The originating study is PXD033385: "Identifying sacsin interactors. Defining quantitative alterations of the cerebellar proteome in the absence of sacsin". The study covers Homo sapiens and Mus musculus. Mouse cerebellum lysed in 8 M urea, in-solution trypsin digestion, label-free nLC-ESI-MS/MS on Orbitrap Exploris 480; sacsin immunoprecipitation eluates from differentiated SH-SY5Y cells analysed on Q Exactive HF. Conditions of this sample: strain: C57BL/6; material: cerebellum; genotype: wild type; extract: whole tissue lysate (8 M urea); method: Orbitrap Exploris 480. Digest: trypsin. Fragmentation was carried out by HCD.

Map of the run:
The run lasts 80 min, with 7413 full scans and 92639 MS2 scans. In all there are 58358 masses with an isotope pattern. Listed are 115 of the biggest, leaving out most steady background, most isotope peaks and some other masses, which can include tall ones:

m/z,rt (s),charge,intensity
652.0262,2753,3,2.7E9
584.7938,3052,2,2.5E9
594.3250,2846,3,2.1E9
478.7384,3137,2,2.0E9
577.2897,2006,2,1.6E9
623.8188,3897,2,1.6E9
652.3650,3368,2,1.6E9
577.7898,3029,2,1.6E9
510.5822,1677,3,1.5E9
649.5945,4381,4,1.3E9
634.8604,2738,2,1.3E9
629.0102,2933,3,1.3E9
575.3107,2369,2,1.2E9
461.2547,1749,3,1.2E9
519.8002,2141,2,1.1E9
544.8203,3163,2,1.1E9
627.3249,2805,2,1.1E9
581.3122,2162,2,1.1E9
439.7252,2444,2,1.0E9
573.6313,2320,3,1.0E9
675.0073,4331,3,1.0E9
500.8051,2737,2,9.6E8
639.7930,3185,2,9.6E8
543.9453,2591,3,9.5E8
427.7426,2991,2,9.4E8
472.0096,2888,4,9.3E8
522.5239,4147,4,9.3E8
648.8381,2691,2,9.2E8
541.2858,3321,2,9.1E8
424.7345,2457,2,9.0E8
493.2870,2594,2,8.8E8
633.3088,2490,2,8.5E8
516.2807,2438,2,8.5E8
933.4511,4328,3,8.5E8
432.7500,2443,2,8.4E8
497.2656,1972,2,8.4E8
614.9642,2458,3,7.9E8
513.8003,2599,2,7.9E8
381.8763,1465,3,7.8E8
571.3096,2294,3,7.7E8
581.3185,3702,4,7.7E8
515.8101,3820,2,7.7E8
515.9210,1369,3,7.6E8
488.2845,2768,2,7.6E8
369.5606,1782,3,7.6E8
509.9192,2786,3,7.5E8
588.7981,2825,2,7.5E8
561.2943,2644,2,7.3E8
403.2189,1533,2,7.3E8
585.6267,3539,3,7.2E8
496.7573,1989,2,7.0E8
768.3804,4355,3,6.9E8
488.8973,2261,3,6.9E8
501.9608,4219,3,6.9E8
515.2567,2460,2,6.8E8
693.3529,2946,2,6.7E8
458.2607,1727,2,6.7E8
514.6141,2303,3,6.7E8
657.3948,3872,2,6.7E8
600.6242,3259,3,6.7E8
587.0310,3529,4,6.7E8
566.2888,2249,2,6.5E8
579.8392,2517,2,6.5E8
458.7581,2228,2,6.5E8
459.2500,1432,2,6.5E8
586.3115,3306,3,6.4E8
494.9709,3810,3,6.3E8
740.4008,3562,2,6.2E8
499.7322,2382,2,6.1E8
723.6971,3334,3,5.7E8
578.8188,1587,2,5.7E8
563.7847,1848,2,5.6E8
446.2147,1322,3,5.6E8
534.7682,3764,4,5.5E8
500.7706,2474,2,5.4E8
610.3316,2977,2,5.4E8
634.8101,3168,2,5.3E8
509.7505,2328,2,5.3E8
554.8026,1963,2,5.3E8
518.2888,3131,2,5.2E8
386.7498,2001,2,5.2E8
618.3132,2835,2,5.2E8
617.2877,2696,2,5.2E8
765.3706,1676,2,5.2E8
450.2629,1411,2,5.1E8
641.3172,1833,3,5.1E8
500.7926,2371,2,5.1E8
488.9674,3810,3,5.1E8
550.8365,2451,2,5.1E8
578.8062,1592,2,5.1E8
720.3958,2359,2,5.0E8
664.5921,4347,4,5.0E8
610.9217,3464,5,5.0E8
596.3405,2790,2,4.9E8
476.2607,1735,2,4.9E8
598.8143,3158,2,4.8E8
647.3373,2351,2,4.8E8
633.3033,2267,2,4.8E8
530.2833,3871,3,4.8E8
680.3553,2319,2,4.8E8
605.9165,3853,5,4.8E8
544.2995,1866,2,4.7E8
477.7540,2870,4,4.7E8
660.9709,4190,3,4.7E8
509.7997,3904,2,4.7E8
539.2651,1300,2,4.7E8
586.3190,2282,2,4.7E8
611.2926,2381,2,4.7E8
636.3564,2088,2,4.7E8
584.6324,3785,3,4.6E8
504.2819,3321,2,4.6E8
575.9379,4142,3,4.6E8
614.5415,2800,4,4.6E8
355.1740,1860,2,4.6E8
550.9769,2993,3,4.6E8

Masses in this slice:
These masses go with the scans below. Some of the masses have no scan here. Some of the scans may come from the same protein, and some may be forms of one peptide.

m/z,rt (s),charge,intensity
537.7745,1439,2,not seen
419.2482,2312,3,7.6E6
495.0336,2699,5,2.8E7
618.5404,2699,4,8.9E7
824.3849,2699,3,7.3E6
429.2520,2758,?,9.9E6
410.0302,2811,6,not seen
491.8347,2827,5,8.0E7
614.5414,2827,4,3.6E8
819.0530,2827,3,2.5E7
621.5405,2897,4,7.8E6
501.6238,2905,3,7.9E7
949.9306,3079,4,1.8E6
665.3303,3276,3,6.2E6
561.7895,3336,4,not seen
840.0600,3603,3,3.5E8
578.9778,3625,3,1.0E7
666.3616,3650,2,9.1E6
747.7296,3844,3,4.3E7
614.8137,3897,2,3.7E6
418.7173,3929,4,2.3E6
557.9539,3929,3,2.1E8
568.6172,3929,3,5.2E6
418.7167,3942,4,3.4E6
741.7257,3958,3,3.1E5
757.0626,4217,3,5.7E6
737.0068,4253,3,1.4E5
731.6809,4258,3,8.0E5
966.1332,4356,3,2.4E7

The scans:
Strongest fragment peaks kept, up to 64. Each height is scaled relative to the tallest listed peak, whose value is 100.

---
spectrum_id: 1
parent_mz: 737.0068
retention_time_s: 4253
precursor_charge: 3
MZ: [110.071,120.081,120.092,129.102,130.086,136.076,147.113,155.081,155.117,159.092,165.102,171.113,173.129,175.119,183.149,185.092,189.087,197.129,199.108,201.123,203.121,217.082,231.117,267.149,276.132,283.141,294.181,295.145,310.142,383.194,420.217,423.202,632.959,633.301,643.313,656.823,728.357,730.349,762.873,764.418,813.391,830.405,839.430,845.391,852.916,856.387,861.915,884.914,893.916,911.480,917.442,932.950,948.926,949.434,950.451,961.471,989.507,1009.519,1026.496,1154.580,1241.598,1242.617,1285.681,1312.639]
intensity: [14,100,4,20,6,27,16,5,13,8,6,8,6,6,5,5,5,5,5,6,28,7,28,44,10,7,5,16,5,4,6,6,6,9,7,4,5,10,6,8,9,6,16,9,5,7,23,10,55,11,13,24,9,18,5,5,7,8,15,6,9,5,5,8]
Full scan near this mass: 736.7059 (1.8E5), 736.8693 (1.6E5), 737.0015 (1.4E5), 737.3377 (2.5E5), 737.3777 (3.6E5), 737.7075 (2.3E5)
Fragment matches: immonium F 120.08, y_1-H2O 129.10, y_1-NH3 130.09, y_1 147.11, immonium W 159.09, int(PT-CO) 171.11, int(PT) 199.11, a_2 267.15, int(FQ) 276.13, b_2 295.15, b_3 423.20, y_10++ 656.82, y_11++ 730.35, y_5 764.42, y_13-CH4SO++ 813.39, y_13++ 845.39, y_14-CH4SO++ 861.92, y_14-H2O++ 884.91, y_14++ 893.92, y_6 911.48, y_15-H2O++ 948.93, y_15-NH3++ 949.43, y_7 1026.50, y_8 1154.58, y_9 1241.60, y_10 1312.64
Shortlist: {"FFQPTEM(ox)ASQDFFQRWK": "99%"}
Protein: AP-2 complex subunit alpha-2 (Ap2a2, P17427)

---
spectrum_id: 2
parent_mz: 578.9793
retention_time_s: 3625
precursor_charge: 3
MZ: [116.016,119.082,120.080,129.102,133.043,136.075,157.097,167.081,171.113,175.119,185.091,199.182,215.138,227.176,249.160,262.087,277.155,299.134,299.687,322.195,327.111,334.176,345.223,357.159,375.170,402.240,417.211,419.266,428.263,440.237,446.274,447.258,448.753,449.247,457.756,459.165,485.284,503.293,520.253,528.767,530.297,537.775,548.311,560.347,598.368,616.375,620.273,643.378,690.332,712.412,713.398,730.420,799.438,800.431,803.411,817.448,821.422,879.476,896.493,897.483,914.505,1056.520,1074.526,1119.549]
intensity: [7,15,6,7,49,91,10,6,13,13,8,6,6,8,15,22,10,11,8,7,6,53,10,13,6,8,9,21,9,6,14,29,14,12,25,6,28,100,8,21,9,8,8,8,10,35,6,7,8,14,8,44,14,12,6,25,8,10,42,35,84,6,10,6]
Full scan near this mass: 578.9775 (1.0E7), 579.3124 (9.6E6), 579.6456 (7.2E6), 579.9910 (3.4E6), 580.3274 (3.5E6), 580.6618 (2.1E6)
Fragment matches: immonium C(cam) 133.04, immonium Y 136.08, int(PS-CO) 157.10, int(PS-H2O) 167.08, b_2 171.11, y_1 175.12, int(PS) 185.09, int(IL-CO) 199.18, int(LT) 215.14, int(IL) 227.18, int(YI-CO) 249.16, int(TC(cam)) 262.09, int(YI) 277.16, int(PSN) 299.13, y_6-H2O++ 299.69, b_3 334.18, y_3 345.22, int(LTC(cam)-H2O) 357.16, int(LTC(cam)) 375.17, a_4 419.27, y_4-H2O 428.26, y_4 446.27, b_4 447.26, y_9-H2O++ 448.75, y_9-NH3++ 449.25, y_9++ 457.76, int(C(cam)PSN) 459.17, y_5-H2O 485.28, y_5 503.29, y_10-H2O++ 528.77, y_10++ 537.78, b_5 560.35, y_6-H2O 598.37, y_6 616.38, b_6-H2O 643.38, y_7-H2O 712.41, y_7-NH3 713.40, y_7 730.42, y_8-H2O 799.44, y_8-NH3 800.43, b_7-H2O 803.41, y_8 817.45, b_7 821.42, y_9-H2O 896.49, y_9-NH3 897.48, y_9 914.51, y_10-H2O 1056.52, y_10 1074.53, b_10 1119.55
Shortlist: {"LGYILTC(cam)PSNLGTGLR": "99%"}
Protein: Creatine kinase B-type (Ckb, Q04447) (or a close relative)

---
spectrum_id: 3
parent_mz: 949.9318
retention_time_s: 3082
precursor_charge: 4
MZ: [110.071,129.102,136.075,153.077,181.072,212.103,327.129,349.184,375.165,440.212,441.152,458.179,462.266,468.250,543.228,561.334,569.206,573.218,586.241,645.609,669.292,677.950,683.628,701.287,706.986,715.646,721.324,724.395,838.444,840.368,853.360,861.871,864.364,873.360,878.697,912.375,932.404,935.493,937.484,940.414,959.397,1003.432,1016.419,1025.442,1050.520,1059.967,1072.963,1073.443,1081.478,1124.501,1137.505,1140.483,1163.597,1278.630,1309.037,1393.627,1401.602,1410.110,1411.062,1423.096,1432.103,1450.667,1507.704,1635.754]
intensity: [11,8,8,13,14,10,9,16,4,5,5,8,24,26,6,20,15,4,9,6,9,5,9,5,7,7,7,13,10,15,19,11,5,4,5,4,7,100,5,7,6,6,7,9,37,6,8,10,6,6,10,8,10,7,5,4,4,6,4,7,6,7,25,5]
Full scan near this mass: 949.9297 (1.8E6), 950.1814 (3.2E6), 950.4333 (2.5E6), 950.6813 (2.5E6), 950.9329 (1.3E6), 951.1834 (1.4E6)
Fragment matches: immonium H 110.07, immonium Y 136.08, a_1 153.08, b_1 181.07, int(NP) 212.10, int(NPD) 327.13, y_3 349.18, int(PNY) 375.17, int(DLNP) 440.21, b_4 458.18, y_4 462.27, y_8++ 468.25, y_5 561.33, b_5-NH3 569.21, b_5 586.24, b_17+++ 645.61, b_18+++ 683.63, b_19+++ 721.32, y_6 724.40, y_7 838.44, b_23+++ 840.37, b_15-NH3++ 853.36, b_15++ 861.87, b_24+++ 878.70, y_8 935.49, b_17-NH3++ 959.40, b_18-NH3++ 1016.42, y_9 1050.52, b_19-NH3++ 1072.96, b_19++ 1081.48, y_10 1163.60, y_11 1278.63, b_24-NH3++ 1309.04, b_26-NH3++ 1423.10, y_13 1450.67, y_14 1507.70, y_15 1635.75
Shortlist: {"(carb)-HGGYQPSDEHKTDLNPDNLQGGDDLDPNYVLSSR": "85%"}
Protein: Creatine kinase B-type (Ckb, Q04447)

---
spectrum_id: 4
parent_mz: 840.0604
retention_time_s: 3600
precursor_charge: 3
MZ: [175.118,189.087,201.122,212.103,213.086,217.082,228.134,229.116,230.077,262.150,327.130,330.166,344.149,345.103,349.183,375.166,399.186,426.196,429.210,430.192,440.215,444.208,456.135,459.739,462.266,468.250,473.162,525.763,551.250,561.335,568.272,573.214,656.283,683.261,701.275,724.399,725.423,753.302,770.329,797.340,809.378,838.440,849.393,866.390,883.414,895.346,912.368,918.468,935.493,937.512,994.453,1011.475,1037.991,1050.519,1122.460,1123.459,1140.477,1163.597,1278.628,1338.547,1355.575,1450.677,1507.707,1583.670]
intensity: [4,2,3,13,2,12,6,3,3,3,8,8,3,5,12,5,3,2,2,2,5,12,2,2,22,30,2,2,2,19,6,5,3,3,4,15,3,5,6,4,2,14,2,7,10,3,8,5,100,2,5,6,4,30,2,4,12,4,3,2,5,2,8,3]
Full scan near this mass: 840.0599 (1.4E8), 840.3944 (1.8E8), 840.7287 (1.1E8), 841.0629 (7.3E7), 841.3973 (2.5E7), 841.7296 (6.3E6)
Against scan 3, this peptide measures about 1278.54 Da lighter. The peaks in common include scan 3's y_7, y_8, y_8++, y_9, y_10, y_11, y_13 and y_14.
Fragment matches: y_1 175.12, a_2 189.09, int(LS) 201.12, int(NP) 212.10, int(PD) 213.09, b_2 217.08, int(LN) 228.13, int(DL) 229.12, int(DN) 230.08, y_2 262.15, int(NPD) 327.13, b_3 330.17, int(GGDD) 345.10, y_3 349.18, int(PNY) 375.17, b_4-H2O 426.20, int(DLNP) 440.22, b_4 444.21, y_8-NH3++ 459.74, y_4 462.27, y_8++ 468.25, y_9++ 525.76, y_5 561.34, int(PDNLQ) 568.27, b_6 656.28, y_6 724.40, b_7-NH3 753.30, b_7 770.33, y_15-H2O++ 809.38, y_7 838.44, b_8-NH3 866.39, b_8 883.41, y_8-NH3 918.47, y_8 935.49, b_9-NH3 994.45, b_9 1011.48, y_19++ 1037.99, y_9 1050.52, y_10 1163.60, y_11 1278.63, b_13-NH3 1338.55, b_13 1355.58, y_13 1450.68, y_14 1507.71, b_15 1583.67
Shortlist: {"TDLNPDNLQGGDDLDPNYVLSSR": "99%"}
Protein: Creatine kinase B-type (Ckb, Q04447)

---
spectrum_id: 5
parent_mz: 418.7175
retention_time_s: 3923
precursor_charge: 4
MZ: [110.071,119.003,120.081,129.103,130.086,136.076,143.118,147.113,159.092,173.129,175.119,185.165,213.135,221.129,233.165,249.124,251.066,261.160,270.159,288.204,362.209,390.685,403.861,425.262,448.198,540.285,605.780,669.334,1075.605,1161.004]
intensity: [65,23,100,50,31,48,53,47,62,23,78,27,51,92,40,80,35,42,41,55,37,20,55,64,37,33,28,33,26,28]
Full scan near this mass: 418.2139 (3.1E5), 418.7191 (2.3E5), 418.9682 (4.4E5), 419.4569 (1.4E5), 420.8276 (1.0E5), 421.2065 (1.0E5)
Fragment matches: immonium H 110.07, immonium F 120.08, immonium W 159.09, y_1 175.12, y_3++ 213.14, a_2 221.13, int(FL-CO) 233.17, b_2 249.12, int(FL) 261.16, y_2 288.20, b_3 362.21, y_6-H2O++ 390.69, y_3 425.26, y_7-NH3++ 448.20, y_4 540.29, y_5 669.33
Shortlist: {"TFLVWINEEDHLR": "99%"}
Protein: Creatine kinase B-type (Ckb, Q04447)

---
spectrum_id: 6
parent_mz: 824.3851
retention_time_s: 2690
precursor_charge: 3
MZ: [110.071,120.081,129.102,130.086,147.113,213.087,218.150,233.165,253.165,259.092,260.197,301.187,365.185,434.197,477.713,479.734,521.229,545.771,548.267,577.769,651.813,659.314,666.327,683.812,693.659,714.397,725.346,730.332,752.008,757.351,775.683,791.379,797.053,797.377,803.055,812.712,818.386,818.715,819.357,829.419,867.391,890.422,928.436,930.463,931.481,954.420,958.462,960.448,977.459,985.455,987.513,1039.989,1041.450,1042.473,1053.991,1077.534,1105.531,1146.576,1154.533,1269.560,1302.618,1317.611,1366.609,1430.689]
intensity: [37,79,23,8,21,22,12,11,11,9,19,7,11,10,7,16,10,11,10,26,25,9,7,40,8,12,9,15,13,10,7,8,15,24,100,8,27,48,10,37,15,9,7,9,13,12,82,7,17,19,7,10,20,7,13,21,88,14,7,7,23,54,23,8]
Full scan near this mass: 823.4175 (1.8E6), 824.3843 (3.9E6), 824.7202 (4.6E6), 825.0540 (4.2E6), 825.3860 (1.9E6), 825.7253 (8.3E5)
Fragment matches: immonium H 110.07, immonium F 120.08, y_1-H2O 129.10, y_1-NH3 130.09, y_1 147.11, int(PD) 213.09, y_2 218.15, b_2-NH3 253.17, y_3-CH4SO 301.19, y_3 365.19, y_7++ 434.20, y_8++ 477.71, b_8++ 479.73, y_9++ 521.23, y_10-CH4SO++ 545.77, y_10++ 577.77, y_12-CH4SO++ 651.81, b_11++ 659.31, y_6-CH4SO 666.33, y_12++ 683.81, b_6 714.40, y_13-CH4SO++ 725.35, y_6 730.33, y_13++ 757.35, prec-CH4SO+++ 803.06, prec-H2O+++ 818.39, prec-NH3+++ 818.72, b_7 829.42, y_7 867.39, y_8-CH4SO 890.42, b_16++ 928.44, a_8 930.46, y_8 954.42, b_8 958.46, y_9-CH4SO 977.46, b_17++ 985.46, y_9 1041.45, b_18++ 1053.99, a_9 1077.53, b_9 1105.53, y_10 1154.53, y_11 1269.56, y_12-CH4SO 1302.62, b_11 1317.61, y_12 1366.61, b_12 1430.69
Shortlist: {"LRFPAEDEFPDLSSHNNHM(ox)AK": "99%"}
Protein: Creatine kinase B-type (Ckb, Q04447)

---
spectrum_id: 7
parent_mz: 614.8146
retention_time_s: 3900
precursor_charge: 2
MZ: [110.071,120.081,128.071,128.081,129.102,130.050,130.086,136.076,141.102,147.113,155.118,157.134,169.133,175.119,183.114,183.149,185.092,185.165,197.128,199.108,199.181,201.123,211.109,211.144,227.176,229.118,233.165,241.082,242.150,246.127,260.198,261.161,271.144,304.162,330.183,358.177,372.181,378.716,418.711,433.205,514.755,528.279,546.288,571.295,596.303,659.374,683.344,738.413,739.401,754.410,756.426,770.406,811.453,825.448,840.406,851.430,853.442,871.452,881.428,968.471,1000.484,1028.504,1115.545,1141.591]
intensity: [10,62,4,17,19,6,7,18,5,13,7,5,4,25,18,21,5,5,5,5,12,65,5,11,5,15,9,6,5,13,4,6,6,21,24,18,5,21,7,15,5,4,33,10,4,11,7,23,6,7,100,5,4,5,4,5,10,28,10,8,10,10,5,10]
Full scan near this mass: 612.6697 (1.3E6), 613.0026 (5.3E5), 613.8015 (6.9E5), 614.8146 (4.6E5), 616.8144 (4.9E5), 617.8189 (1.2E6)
Fragment matches: immonium F 120.08, y_1 175.12, a_2 183.11, int(PI-CO) 183.15, int(II-CO) 199.18, b_2 211.11, int(PI) 211.14, int(II) 227.18, int(LF-CO) 233.17, int(LF) 261.16, y_2 304.16, a_3 330.18, b_3 358.18, y_6++ 378.72, y_3 433.21, y_4-H2O 528.28, y_4 546.29, y_5 659.37, b_6 683.34, y_6-H2O 738.41, y_6-NH3 739.40, y_6 756.43, y_7-H2O 853.44, y_7 871.45
Shortlist: {"D(-h2o)LFDPIIEER": "70%", "DLFD(-h2o)PIIEER": "10%"}
Positional isomers that this scan does not fully resolve.
Protein: Creatine kinase B-type (Ckb, Q04447), if the peptide is right

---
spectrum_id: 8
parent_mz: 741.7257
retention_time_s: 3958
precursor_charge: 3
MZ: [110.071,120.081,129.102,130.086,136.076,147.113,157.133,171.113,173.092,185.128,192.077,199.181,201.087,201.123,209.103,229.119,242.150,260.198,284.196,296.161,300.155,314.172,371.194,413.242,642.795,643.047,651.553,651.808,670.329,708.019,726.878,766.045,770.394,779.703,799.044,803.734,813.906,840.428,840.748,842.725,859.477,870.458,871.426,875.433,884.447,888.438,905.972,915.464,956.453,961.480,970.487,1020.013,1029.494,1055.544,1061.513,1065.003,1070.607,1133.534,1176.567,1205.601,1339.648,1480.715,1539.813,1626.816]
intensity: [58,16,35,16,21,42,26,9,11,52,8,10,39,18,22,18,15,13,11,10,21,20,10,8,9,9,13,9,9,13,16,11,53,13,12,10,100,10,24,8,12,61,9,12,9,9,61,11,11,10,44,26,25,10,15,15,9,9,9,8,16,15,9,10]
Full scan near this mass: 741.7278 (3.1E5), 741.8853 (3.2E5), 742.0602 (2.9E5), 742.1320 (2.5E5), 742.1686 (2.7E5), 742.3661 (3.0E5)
Fragment matches: y_1-H2O 129.10, y_1-NH3 130.09, immonium Y 136.08, y_1 147.11, a_2 157.13, int(AV) 171.11, int(EA-CO) 173.09, b_2 185.13, int(EA) 201.09, int(LS) 201.12, int(VE) 229.12, y_2 260.20, b_3 284.20, int(EAL-H2O) 296.16, int(AVE) 300.16, int(EAL) 314.17, int(AVEA) 371.19, b_4 413.24, y_12++ 670.33, y_13++ 726.88, y_14++ 770.39, y_15++ 813.91, y_16++ 870.46, y_17++ 905.97, y_18-H2O++ 961.48, y_18++ 970.49, y_19++ 1020.01, y_20++ 1055.54, y_9 1070.61, y_12 1339.65, y_15 1626.82
Shortlist: {"LAVEALSSLD(-h2o)GDLSGRYYALK": "40%", "LAVEALSSLDGD(-h2o)LSGRYYALK": "40%", "LAVEALSSLDGDLS(-h2o)GRYYALK": "5%"}
Positional isomers that this scan does not fully resolve.
Protein: Creatine kinase B-type (Ckb, Q04447)

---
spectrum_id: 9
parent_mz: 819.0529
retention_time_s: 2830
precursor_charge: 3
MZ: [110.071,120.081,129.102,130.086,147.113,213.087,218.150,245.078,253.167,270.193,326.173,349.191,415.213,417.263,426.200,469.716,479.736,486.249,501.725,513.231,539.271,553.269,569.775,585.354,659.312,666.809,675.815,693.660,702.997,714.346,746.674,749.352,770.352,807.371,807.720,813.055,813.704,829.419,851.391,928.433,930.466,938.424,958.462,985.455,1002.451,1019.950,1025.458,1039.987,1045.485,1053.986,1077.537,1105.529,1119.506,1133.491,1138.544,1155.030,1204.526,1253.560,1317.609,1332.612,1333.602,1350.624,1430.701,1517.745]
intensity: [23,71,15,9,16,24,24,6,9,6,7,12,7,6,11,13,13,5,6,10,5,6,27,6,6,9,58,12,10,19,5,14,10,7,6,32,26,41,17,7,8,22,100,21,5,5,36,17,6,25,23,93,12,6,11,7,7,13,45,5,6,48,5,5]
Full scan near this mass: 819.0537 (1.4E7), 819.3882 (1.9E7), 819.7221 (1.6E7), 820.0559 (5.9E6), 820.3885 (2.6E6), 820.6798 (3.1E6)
Relative to scan 6, this peptide measures about 16.00 Da lighter. The peaks in common include that scan's b_11, b_11++, b_12, b_16++, b_17++, b_18++, y_1 and y_2. Moved by the same mass, divided by the ion's charge: that scan's y_3 to 349.19, y_7 to 851.39, y_7++ to 426.20, y_8 to 938.42, y_8++ to 469.72.
Fragment matches: immonium H 110.07, immonium F 120.08, y_1-H2O 129.10, y_1-NH3 130.09, y_1 147.11, int(PD) 213.09, y_2 218.15, int(ED) 245.08, b_2-NH3 253.17, b_2 270.19, int(PDL) 326.17, y_3 349.19, b_7++ 415.21, b_3 417.26, y_7++ 426.20, y_8++ 469.72, b_8++ 479.74, y_4 486.25, y_9++ 513.23, b_9++ 553.27, y_10++ 569.78, b_5 585.35, b_11++ 659.31, y_12-H2O++ 666.81, y_12++ 675.82, y_13++ 749.35, prec-H2O+++ 813.06, b_7 829.42, y_7 851.39, b_16++ 928.43, a_8 930.47, y_8 938.42, b_8 958.46, b_17++ 985.46, y_18++ 1019.95, y_9 1025.46, b_18++ 1053.99, a_9 1077.54, b_9 1105.53, b_19++ 1119.51, y_10 1138.54, b_20++ 1155.03, y_11 1253.56, b_11 1317.61, y_12-H2O 1332.61, y_12-NH3 1333.60, y_12 1350.62, b_12 1430.70
Shortlist: {"LRFPAEDEFPDLSSHNNHMAK": "99%"}
Protein: Creatine kinase B-type (Ckb, Q04447)

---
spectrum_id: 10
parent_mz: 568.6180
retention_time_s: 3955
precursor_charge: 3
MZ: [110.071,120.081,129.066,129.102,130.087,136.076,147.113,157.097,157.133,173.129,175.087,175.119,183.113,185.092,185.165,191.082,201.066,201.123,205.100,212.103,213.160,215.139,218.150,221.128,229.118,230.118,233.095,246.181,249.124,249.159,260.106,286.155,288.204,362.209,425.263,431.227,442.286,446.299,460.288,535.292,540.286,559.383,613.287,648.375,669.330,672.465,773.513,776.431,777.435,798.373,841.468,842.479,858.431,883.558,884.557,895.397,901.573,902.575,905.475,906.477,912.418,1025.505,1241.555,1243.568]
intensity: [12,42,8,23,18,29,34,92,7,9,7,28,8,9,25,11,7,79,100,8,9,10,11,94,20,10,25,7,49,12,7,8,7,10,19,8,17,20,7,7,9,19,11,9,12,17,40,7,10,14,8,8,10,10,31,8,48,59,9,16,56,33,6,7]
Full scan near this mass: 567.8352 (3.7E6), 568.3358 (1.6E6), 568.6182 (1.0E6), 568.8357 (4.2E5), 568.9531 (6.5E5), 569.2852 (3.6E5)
Relative to scan 5, this peptide measures about 31.99 Da heavier. Recurring here: that scan's b_2, b_3, y_1, y_2, y_3, y_4 and y_5.
Fragment matches: immonium H 110.07, immonium F 120.08, y_1 175.12, a_2 221.13, b_2 249.12, y_2 288.20, b_3 362.21, y_3 425.26, int(LVW(diox)) 431.23, y_4 540.29, y_9-H2O++ 613.29, y_5 669.33, y_6 798.37, y_7-NH3 895.40, b_7 906.48, y_7 912.42, y_8 1025.51, y_9 1243.57
Shortlist: {"TFLVW(diox)INEEDHLR": "90%"}
Protein: Creatine kinase B-type (Ckb, Q04447)

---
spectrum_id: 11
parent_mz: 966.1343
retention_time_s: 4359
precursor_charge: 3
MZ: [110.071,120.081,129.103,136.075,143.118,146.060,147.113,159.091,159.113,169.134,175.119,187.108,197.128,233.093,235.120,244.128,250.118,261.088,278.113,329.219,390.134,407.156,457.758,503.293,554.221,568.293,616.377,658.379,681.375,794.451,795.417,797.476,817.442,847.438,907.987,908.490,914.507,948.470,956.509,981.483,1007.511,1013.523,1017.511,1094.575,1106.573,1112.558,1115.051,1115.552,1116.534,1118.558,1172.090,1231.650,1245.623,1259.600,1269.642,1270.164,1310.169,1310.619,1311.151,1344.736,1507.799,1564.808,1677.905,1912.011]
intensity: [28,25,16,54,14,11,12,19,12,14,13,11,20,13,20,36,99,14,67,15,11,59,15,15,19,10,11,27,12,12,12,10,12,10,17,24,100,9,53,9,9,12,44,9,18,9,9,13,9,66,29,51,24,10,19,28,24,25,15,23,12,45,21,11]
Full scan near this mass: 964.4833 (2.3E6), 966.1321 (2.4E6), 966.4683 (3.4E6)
Relative to scan 2, this peptide measures about 1161.47 Da heavier. Shared peaks include scan 2's y_1, y_5, y_6, y_8, y_9 and y_9++.
Fragment matches: immonium H 110.07, immonium F 120.08, immonium Y 136.08, immonium W 159.09, y_1 175.12, int(PH) 235.12, a_2 250.12, b_2-NH3 261.09, b_2 278.11, b_3-NH3 390.13, b_3 407.16, y_9++ 457.76, y_5 503.29, b_4 554.22, y_6 616.38, int(PHLGYI) 681.38, y_8 817.44, y_17++ 907.99, y_17++ M+1 908.49, y_9 914.51, y_18++ 956.51, y_19++ 1013.52, y_10 1017.51, y_20++ 1106.57, y_11 1118.56, y_21++ 1172.09, y_12 1231.65, y_22++ 1245.62, y_23++ 1310.17, y_13 1344.74, y_14 1507.80, y_15 1564.81, y_16 1677.91, y_18 1912.01
Shortlist: {"NYEFMWNPHLGYILTCPSNLGTGLR": "99%"}
Protein: Creatine kinase B-type (Ckb, Q04447)

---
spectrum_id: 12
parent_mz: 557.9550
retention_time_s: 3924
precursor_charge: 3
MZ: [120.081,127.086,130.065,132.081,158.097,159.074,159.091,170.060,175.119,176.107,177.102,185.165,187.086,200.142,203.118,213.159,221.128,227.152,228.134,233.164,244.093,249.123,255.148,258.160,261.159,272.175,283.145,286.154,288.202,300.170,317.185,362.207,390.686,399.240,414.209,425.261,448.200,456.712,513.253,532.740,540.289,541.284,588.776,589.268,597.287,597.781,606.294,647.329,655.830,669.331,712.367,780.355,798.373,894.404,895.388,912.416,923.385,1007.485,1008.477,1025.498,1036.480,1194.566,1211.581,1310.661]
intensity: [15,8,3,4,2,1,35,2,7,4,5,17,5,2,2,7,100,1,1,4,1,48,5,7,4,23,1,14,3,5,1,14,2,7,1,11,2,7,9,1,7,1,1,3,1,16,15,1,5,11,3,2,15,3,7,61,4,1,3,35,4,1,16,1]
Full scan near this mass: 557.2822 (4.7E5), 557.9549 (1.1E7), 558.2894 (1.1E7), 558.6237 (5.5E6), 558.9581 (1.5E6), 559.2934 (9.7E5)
Same neutral mass as scan 5, at another charge and at about the same time. The peaks in common include that scan's b_2, b_3, y_1, y_2, y_3, y_4 and y_5.
Fragment matches: immonium F 120.08, immonium W 159.09, y_1 175.12, int(LV-CO) 185.17, int(LV) 213.16, a_2 221.13, int(IN) 228.13, int(FL-CO) 233.16, int(NE) 244.09, b_2 249.12, int(VW-CO) 258.16, int(FL) 261.16, int(WI-CO) 272.18, int(VW) 286.15, y_2 288.20, int(WI) 300.17, b_3 362.21, y_6-H2O++ 390.69, int(LVW) 399.24, y_3 425.26, y_7-NH3++ 448.20, y_7++ 456.71, y_8++ 513.25, y_4 540.29, y_9-H2O++ 597.29, y_9-NH3++ 597.78, y_9++ 606.29, y_10++ 655.83, y_5 669.33, y_11++ 712.37, y_6 798.37, y_7-H2O 894.40, y_7-NH3 895.39, y_7 912.42, y_8-H2O 1007.49, y_8-NH3 1008.48, y_8 1025.50, y_9 1211.58
Shortlist: {"TFLVWINEEDHLR": "99%"}
Protein: Creatine kinase B-type (Ckb, Q04447)

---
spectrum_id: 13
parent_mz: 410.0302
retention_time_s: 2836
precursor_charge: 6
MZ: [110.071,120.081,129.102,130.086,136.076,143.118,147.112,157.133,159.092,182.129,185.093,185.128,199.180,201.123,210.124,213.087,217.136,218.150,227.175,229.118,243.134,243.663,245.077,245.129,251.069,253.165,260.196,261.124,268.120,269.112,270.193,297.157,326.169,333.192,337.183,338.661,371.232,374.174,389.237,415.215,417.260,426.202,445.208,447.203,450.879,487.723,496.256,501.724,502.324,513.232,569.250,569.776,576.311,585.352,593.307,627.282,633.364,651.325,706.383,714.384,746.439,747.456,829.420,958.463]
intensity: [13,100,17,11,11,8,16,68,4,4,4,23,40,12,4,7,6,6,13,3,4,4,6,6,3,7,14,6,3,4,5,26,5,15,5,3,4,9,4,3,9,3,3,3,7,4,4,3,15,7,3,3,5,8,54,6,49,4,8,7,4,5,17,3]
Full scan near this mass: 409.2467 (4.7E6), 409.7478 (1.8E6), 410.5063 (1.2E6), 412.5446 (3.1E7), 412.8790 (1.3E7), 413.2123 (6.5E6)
The same neutral mass as scan 9, at another charge and at about the same time. The peaks in common include scan 9's b_7, b_7++, b_8, y_1, y_2, y_7++, y_9++ and y_10++.
Fragment matches: immonium H 110.07, immonium F 120.08, y_1-H2O 129.10, y_1-NH3 130.09, y_1 147.11, y_2-NH3 201.12, y_2 218.15, b_2-NH3 253.17, b_2 270.19, int(PDL) 326.17, b_7++ 415.22, b_3 417.26, y_7++ 426.20, int(FPAE) 445.21, y_12+++ 450.88, y_9++ 513.23, y_10++ 569.78, b_5 585.35, y_11++ 627.28, b_7 829.42, b_8 958.46
Shortlist: {"LRFPAEDEFPDLSSHNNHMAK": "95%"}
Protein: Creatine kinase B-type (Ckb, Q04447)

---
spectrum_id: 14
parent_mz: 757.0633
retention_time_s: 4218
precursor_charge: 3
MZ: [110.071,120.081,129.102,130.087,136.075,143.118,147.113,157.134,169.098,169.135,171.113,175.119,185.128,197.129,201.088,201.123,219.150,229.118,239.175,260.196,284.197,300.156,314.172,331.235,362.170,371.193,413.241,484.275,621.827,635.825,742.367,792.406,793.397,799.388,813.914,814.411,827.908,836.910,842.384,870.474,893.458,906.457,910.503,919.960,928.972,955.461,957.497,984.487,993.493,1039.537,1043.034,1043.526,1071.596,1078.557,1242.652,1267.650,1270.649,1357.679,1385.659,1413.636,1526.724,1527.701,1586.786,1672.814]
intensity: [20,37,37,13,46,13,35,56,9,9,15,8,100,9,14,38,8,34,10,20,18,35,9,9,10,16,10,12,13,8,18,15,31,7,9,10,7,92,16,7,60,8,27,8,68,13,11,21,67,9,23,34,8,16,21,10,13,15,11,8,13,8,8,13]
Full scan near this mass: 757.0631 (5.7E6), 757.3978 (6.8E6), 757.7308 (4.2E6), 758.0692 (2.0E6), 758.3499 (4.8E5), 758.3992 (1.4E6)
Fragment matches: y_1-H2O 129.10, y_1-NH3 130.09, immonium Y 136.08, int(AV-CO) 143.12, y_1 147.11, a_2 157.13, int(AV) 171.11, b_2 185.13, int(EA) 201.09, int(LS) 201.12, int(VE) 229.12, y_2 260.20, b_3 284.20, int(AVE) 300.16, int(EAL) 314.17, y_3 331.24, int(AVEA) 371.19, b_4 413.24, b_5 484.28, y_11++ 621.83, y_14++ 793.40, y_15-H2O++ 827.91, y_15++ 836.91, y_7 870.47, y_16++ 893.46, y_17-H2O++ 919.96, y_17++ 928.97, y_18-H2O++ 984.49, y_18++ 993.49, y_19++ 1043.03, y_20++ 1078.56, y_11 1242.65, y_12 1357.68, y_15 1672.81
Shortlist: {"LAVEALSS(fo)LDGDLSGRYYALK": "75%", "LAVEALSSLDGDLS(fo)GRYYALK": "10%"}
Positional isomers that this scan does not fully resolve.
Protein: Creatine kinase B-type (Ckb, Q04447)

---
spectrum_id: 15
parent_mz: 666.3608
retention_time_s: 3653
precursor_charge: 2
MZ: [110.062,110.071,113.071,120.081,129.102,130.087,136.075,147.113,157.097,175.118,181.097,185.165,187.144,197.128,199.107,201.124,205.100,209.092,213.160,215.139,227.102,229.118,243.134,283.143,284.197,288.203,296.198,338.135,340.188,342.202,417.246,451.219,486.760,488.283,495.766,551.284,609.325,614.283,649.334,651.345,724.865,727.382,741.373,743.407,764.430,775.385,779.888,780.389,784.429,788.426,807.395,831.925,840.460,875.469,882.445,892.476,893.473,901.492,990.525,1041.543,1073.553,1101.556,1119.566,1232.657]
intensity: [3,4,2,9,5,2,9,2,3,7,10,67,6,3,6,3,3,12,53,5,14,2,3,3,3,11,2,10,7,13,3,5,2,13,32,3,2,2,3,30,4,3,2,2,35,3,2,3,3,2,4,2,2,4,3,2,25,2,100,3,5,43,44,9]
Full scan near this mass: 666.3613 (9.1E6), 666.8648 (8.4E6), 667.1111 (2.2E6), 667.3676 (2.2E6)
Fragment matches: immonium Y 136.08, y_1 175.12, a_2 185.17, int(T(fo)P-CO) 199.11, int(T(fo)P-H2O) 209.09, b_2 213.16, int(LT(fo)-CO) 215.14, int(T(fo)P) 227.10, int(LT(fo)) 243.13, y_2 288.20, int(LT(fo)P) 340.19, b_3 342.20, y_3 417.25, y_8-H2O++ 486.76, y_4 488.28, y_8++ 495.77, y_9-H2O++ 551.28, y_5 651.35, y_6 764.43, y_7-H2O 875.47, y_7 893.47, y_8 990.53, y_9-H2O 1101.56, y_9 1119.57, y_10 1232.66
Shortlist: {"VLT(fo)PELYAELR": "90%"}
Protein: Creatine kinase B-type (Ckb, Q04447)

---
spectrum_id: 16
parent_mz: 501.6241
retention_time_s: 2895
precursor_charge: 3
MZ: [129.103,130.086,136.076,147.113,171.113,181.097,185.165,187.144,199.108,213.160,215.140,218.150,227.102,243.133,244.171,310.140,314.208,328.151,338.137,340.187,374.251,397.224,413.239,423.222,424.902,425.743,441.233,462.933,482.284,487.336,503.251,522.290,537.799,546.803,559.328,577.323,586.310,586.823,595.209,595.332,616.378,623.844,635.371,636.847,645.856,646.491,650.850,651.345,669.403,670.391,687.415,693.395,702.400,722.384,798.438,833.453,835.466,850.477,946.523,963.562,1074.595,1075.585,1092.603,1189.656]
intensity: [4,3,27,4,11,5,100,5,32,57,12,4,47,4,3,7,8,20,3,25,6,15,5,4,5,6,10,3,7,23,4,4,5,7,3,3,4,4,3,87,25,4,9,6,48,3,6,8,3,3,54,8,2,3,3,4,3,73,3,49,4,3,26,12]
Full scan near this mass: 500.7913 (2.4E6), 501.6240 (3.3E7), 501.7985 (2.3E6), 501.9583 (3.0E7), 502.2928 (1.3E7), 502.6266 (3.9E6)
Fragment matches: y_1-H2O 129.10, y_1-NH3 130.09, immonium Y 136.08, y_1 147.11, int(TP-CO) 171.11, int(TP-H2O) 181.10, a_2 185.17, int(LT-CO) 187.14, int(TP) 199.11, b_2 213.16, int(LT) 215.14, y_2 218.15, int(PE) 227.10, int(EL) 243.13, y_4++ 244.17, int(TPE-H2O) 310.14, b_3 314.21, int(TPE) 328.15, int(PEL) 340.19, y_3 374.25, y_10+++ 397.22, y_7++ 425.74, int(LTPE) 441.23, y_8++ 482.28, y_4 487.34, int(PELY) 503.25, b_5-H2O 522.29, y_9-H2O++ 537.80, y_9++ 546.80, y_10-NH3++ 586.82, y_10++ 595.33, y_5 616.38, b_6-H2O 635.37, y_11-H2O++ 636.85, y_11++ 645.86, y_6-H2O 669.40, y_6-NH3 670.39, y_6 687.42, y_12-H2O++ 693.40, y_12++ 702.40, b_7-H2O 798.44, y_7-NH3 833.45, y_7 850.48, y_8 963.56, y_9-H2O 1074.60, y_9-NH3 1075.59, y_9 1092.60, y_10 1189.66
Shortlist: {"VLTPELYAELRAK": "99%"}
Protein: Creatine kinase B-type (Ckb, Q04447)

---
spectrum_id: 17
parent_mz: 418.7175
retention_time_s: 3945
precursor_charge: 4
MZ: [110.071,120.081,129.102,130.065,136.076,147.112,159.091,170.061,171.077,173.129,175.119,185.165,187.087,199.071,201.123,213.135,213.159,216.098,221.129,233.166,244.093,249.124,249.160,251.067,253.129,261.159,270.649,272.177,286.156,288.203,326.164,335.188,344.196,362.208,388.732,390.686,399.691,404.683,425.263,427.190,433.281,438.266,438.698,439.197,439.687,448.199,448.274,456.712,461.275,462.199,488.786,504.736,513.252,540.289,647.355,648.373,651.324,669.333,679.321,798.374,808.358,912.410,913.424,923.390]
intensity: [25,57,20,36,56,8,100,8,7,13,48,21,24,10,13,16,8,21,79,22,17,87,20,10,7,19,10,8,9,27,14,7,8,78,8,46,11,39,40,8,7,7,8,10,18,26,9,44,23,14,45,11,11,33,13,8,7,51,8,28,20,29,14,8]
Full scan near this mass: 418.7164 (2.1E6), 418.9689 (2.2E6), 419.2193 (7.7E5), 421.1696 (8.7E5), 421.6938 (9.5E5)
Same precursor as scan 5 and at about the same time. Shared peaks include scan 5's b_2, b_3, y_1, y_2, y_3, y_3++, y_4 and y_5.
Fragment matches: immonium H 110.07, immonium F 120.08, immonium W 159.09, y_1 175.12, int(LV-CO) 185.17, y_3++ 213.14, int(LV) 213.16, int(NE-CO) 216.10, a_2 221.13, int(FL-CO) 233.17, int(NE) 244.09, b_2 249.12, int(FL) 261.16, y_4++ 270.65, int(VW) 286.16, y_2 288.20, y_5-H2O++ 326.16, b_3-H2O 344.20, b_3 362.21, y_6-H2O++ 390.69, y_6++ 399.69, y_3 425.26, a_4 433.28, y_7-NH3++ 448.20, y_7++ 456.71, b_4 461.28, y_8-NH3++ 504.74, y_8++ 513.25, y_4 540.29, b_5 647.36, y_5-H2O 651.32, y_5 669.33, y_6 798.37, y_7 912.41
Shortlist: {"TFLVWINEEDHLR": "99%"}
Protein: Creatine kinase B-type (Ckb, Q04447)

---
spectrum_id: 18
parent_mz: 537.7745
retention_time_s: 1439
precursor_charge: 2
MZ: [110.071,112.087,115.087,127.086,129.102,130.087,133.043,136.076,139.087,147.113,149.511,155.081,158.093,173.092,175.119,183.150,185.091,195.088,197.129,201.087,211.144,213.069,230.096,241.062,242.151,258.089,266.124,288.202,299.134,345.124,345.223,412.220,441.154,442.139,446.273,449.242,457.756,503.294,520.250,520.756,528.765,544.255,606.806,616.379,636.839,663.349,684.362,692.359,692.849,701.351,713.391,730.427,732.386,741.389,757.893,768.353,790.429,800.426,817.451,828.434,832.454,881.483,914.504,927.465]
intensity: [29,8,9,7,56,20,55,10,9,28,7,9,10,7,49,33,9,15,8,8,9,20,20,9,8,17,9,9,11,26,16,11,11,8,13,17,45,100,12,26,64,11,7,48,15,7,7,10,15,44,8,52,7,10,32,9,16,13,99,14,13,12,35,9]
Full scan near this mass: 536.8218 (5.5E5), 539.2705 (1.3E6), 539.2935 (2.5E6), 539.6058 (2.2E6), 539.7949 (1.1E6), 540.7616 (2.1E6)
Compared with scan 2, this peptide measures about 660.38 Da lighter. The peaks in common include that scan's y_3, y_4, y_5, y_6, y_7, y_8, y_9 and y_9++.
Fragment matches: immonium R-NH3 112.09, a_1 133.04, y_1-NH3 158.09, y_1 175.12, int(PS) 185.09, a_2 230.10, b_2 258.09, y_2 288.20, int(PSN) 299.13, b_3 345.12, y_3 345.22, int(PSNL) 412.22, b_4-H2O 441.15, b_4-NH3 442.14, y_4 446.27, y_9-NH3++ 449.24, y_9++ 457.76, y_5 503.29, prec-H2O++ 528.77, y_6 616.38, y_7-NH3 713.39, y_7 730.43, y_8-NH3 800.43, y_8 817.45, y_9 914.50
Shortlist: {"C(cam)PSNLGTGLR": "90%"}
Protein: Creatine kinase B-type (Ckb, Q04447) (or a close relative)

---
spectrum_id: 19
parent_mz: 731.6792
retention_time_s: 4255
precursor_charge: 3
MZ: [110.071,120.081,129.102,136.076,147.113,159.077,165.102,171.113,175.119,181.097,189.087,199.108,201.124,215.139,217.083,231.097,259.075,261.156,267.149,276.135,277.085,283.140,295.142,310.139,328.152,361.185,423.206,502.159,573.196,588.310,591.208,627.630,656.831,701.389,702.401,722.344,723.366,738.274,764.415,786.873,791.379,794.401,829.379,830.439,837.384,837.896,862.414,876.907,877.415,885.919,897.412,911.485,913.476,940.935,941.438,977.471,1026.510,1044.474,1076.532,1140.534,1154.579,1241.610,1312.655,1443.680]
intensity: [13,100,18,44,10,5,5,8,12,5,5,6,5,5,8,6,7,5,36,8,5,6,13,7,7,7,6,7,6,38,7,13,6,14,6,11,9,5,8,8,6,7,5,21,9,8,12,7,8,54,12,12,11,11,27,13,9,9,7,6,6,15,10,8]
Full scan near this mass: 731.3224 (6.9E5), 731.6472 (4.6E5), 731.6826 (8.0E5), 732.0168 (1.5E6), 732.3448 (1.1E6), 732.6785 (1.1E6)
Against scan 1, this peptide measures about 15.98 Da lighter. Recurring here: that scan's y_1, y_5, y_6, y_7, y_8, y_9, y_10 and y_10++. Moved by the same mass, divided by the ion's charge: scan 1's y_11++ to 722.34, y_13++ to 837.38, y_14++ to 885.92.
Fragment matches: immonium F 120.08, y_1-H2O 129.10, y_1 147.11, int(AS) 159.08, int(PT-CO) 171.11, int(PT-H2O) 181.10, int(PT) 199.11, int(TE) 231.10, a_2 267.15, int(FQ) 276.14, b_2 295.14, int(PTE-H2O) 310.14, int(PTE) 328.15, b_3 423.21, y_10++ 656.83, y_11++ 722.34, y_5 764.42, y_12++ 786.87, y_13++ 837.38, y_14-H2O++ 876.91, y_14-NH3++ 877.42, y_14++ 885.92, y_6 911.49, y_15-H2O++ 940.94, y_15-NH3++ 941.44, y_7 1026.51, y_8 1154.58, y_9 1241.61, y_10 1312.66, y_11 1443.68
Shortlist: {"FFQPTEMASQDFFQRWK": "99%"}
Protein: AP-2 complex subunit alpha-2 (Ap2a2, P17427)

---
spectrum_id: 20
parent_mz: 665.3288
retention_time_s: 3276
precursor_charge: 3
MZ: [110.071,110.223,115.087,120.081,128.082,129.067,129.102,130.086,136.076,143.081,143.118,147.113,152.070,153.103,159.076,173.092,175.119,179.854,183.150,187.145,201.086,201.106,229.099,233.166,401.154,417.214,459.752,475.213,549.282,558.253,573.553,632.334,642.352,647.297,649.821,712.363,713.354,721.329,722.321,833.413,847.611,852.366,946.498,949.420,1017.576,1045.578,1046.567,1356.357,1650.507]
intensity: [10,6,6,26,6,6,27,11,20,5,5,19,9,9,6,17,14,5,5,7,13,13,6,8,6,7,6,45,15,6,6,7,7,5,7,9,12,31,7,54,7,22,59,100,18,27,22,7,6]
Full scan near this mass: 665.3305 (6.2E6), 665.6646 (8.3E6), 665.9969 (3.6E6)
Fragment matches: immonium Y 136.08, y_1 175.12, int(PM-CO) 201.11, int(PM) 229.10, b_7++ 417.21, y_8++ 475.21, y_4 549.28, y_6 721.33, b_7 833.41, y_7 852.37, b_8 946.50, y_8 949.42, a_9 1017.58, b_9 1045.58
Shortlist: {"LYRTSPDLVPMGDWTSR": "90%"}
Protein: AP-2 complex subunit alpha-2 (Ap2a2, P17427)

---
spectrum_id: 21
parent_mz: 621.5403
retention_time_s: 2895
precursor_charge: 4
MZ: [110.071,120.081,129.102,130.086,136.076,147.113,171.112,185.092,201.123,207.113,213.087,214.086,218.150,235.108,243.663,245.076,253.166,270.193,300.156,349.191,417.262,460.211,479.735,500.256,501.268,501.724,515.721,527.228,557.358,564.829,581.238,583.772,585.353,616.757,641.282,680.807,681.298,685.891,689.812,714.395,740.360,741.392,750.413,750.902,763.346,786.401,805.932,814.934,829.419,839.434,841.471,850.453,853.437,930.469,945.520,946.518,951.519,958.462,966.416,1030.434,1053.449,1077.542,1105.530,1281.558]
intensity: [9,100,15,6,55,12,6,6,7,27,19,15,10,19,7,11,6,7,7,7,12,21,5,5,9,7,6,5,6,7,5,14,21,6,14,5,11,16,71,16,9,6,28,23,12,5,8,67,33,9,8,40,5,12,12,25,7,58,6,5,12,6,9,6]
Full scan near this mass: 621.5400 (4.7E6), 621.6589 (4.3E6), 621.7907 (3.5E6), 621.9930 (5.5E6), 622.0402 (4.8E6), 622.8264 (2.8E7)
Against scan 13, this peptide measures about 27.99 Da heavier. The peaks in common include that scan's b_2, b_3, b_5, b_7, b_8, y_1 and y_2. Moved by the same mass, divided by the ion's charge: scan 13's y_9++ to 527.23, y_10++ to 583.77, y_11++ to 641.28, y_12+++ to 460.21.
Fragment matches: immonium H 110.07, immonium F 120.08, y_1-H2O 129.10, y_1-NH3 130.09, y_1 147.11, int(PD-CO) 185.09, y_2-NH3 201.12, int(PD) 213.09, y_2 218.15, int(ED) 245.08, b_2-NH3 253.17, b_2 270.19, y_3 349.19, b_3 417.26, y_12+++ 460.21, b_8++ 479.74, y_9++ 527.23, a_5 557.36, y_10++ 583.77, b_5 585.35, y_11++ 641.28, y_12-H2O++ 680.81, y_12-NH3++ 681.30, y_12++ 689.81, b_6 714.40, y_13++ 763.35, b_7 829.42, a_8 930.47, b_8 958.46, y_8 966.42, y_9 1053.45, a_9 1077.54, b_9 1105.53, y_11 1281.56
Shortlist: {"LRFPAEDEFPDLSS(fo)HNNHMAK": "75%", "LRFPAEDEFPDLS(fo)SHNNHMAK": "10%"}
Positional isomers that this scan does not fully resolve.
Protein: Creatine kinase B-type (Ckb, Q04447)

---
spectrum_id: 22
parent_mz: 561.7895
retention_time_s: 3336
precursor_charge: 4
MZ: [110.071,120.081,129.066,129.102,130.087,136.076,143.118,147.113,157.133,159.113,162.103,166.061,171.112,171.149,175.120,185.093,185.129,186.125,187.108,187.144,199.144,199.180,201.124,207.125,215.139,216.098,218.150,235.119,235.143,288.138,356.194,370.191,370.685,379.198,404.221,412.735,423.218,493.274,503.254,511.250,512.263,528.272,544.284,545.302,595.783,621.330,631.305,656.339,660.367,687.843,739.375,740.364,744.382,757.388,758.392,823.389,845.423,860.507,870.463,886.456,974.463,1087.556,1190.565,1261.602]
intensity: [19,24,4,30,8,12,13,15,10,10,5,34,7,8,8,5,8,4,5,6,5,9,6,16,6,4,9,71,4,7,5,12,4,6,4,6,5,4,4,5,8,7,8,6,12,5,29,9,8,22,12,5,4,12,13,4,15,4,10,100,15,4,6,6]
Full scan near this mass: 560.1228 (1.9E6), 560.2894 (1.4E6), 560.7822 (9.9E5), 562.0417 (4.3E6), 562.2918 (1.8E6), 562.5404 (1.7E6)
Fragment matches: immonium H 110.07, immonium F 120.08, y_1-H2O 129.10, y_1-NH3 130.09, y_1 147.11, int(IA-CO) 157.13, int(IA) 185.13, int(TI-CO) 187.14, y_2-NH3 201.12, int(TI) 215.14, y_2 218.15, int(IAC) 288.14, b_7-H2O++ 370.19, b_7-NH3++ 370.69, b_7++ 379.20, y_7++ 423.22, y_4 493.27, b_5-NH3 511.25, b_5 528.27, y_9++ 544.28, y_10++ 595.78, y_5 621.33, y_11++ 631.31, b_6 656.34, y_12++ 687.84, b_7-H2O 739.38, b_7-NH3 740.36, y_13++ 744.38, b_7 757.39, y_6 758.39, y_7 845.42, b_8 870.46, y_8 974.46, y_9 1087.56, y_10 1190.57, y_11 1261.60
Shortlist: {"KVDGQQTIIACIESHQFQAK": "99%"}
Protein: F-actin-capping protein subunit alpha-2 (Capza2, P47754)

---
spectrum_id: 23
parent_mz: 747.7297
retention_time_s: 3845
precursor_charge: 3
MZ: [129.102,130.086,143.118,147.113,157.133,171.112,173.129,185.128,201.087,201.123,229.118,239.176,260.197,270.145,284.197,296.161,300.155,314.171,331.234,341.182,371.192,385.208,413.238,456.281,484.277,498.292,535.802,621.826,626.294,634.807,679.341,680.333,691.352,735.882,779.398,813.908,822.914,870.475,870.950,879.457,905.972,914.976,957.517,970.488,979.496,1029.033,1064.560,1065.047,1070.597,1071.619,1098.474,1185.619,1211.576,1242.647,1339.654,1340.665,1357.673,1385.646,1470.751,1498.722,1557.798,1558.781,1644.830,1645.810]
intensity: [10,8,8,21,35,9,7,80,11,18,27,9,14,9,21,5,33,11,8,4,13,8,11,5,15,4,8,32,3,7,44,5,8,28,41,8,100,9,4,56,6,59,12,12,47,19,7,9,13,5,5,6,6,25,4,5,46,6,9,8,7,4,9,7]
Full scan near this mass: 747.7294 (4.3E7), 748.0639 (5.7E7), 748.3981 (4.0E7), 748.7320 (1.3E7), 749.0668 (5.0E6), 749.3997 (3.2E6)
Fragment matches: y_1-H2O 129.10, y_1-NH3 130.09, int(AV-CO) 143.12, y_1 147.11, a_2 157.13, int(AV) 171.11, int(LS-CO) 173.13, b_2 185.13, int(EA) 201.09, int(LS) 201.12, int(VE) 229.12, y_2 260.20, b_3 284.20, int(EAL-H2O) 296.16, int(AVE) 300.16, int(EAL) 314.17, y_3 331.23, int(AVEA) 371.19, b_4 413.24, a_5 456.28, b_5 484.28, y_9++ 535.80, y_11++ 621.83, y_12++ 679.34, y_13++ 735.88, y_14++ 779.40, y_15-H2O++ 813.91, y_15++ 822.91, y_7 870.48, y_16-NH3++ 870.95, y_16++ 879.46, y_17-H2O++ 905.97, y_17++ 914.98, y_8 957.52, y_18-H2O++ 970.49, y_18++ 979.50, y_19++ 1029.03, y_9 1070.60, y_10 1185.62, y_11 1242.65, y_12-H2O 1339.65, y_12-H2O M+1 1340.67, y_12 1357.67, y_13 1470.75, y_14 1557.80, y_15 1644.83
Shortlist: {"LAVEALSSLDGDLSGRYYALK": "99%"}
Protein: Creatine kinase B-type (Ckb, Q04447)

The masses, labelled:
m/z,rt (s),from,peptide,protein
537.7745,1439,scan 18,C(cam)PSNLGTGLR,Ckb (or a close relative)
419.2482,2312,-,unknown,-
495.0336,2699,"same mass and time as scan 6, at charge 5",LRFPAEDEFPDLSSHNNHM(ox)AK,Ckb
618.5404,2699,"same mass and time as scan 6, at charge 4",LRFPAEDEFPDLSSHNNHM(ox)AK,Ckb
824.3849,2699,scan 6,LRFPAEDEFPDLSSHNNHM(ox)AK,Ckb
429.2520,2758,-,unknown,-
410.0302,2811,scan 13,LRFPAEDEFPDLSSHNNHMAK,Ckb
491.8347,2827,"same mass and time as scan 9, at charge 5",LRFPAEDEFPDLSSHNNHMAK,Ckb
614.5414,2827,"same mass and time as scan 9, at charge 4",LRFPAEDEFPDLSSHNNHMAK,Ckb
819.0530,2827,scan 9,LRFPAEDEFPDLSSHNNHMAK,Ckb
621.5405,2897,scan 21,LRFPAEDEFPDLSS(fo)HNNHMAK (site uncertain),Ckb
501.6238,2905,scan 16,VLTPELYAELRAK,Ckb
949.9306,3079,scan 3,(carb)-HGGYQPSDEHKTDLNPDNLQGGDDLDPNYVLSSR,Ckb
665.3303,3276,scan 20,LYRTSPDLVPMGDWTSR,Ap2a2
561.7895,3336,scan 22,KVDGQQTIIACIESHQFQAK,Capza2
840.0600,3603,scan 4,TDLNPDNLQGGDDLDPNYVLSSR,Ckb
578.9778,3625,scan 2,LGYILTC(cam)PSNLGTGLR,Ckb (or a close relative)
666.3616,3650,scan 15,VLT(fo)PELYAELR,Ckb
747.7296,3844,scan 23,LAVEALSSLDGDLSGRYYALK,Ckb
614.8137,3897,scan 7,D(-h2o)LFDPIIEER (uncertain),"Ckb, if the peptide is right"
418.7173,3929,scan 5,TFLVWINEEDHLR,Ckb
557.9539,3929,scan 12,TFLVWINEEDHLR,Ckb
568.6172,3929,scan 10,TFLVW(diox)INEEDHLR,Ckb
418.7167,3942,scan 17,TFLVWINEEDHLR,Ckb
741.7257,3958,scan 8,LAVEALSSLD(-h2o)GDLSGRYYALK (site uncertain),Ckb
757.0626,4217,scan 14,LAVEALSS(fo)LDGDLSGRYYALK (site uncertain),Ckb
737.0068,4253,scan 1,FFQPTEM(ox)ASQDFFQRWK,Ap2a2
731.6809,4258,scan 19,FFQPTEMASQDFFQRWK,Ap2a2
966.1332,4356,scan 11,NYEFMWNPHLGYILTCPSNLGTGLR,Ckb

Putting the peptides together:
- Scans 1, 19 and 20: 2 peptides of AP-2 complex subunit alpha-2 (Ap2a2, P17427). These scans cover residues 175-191 and 825-841 of its 938 residues.
- Scans 2, 3, 4, 5, 6, 8, 9, 10, 11, 12, 13, 14, 15, 16, 17, 18, 21 and 23: 10 peptides of Creatine kinase B-type (Ckb, Q04447). These scans cover residues 12-45, 97-130, 157-177, 224-236 and 268-292 of its 381 residues. 2 of the peptides could also come from a close relative. Scan 7 may belong here too.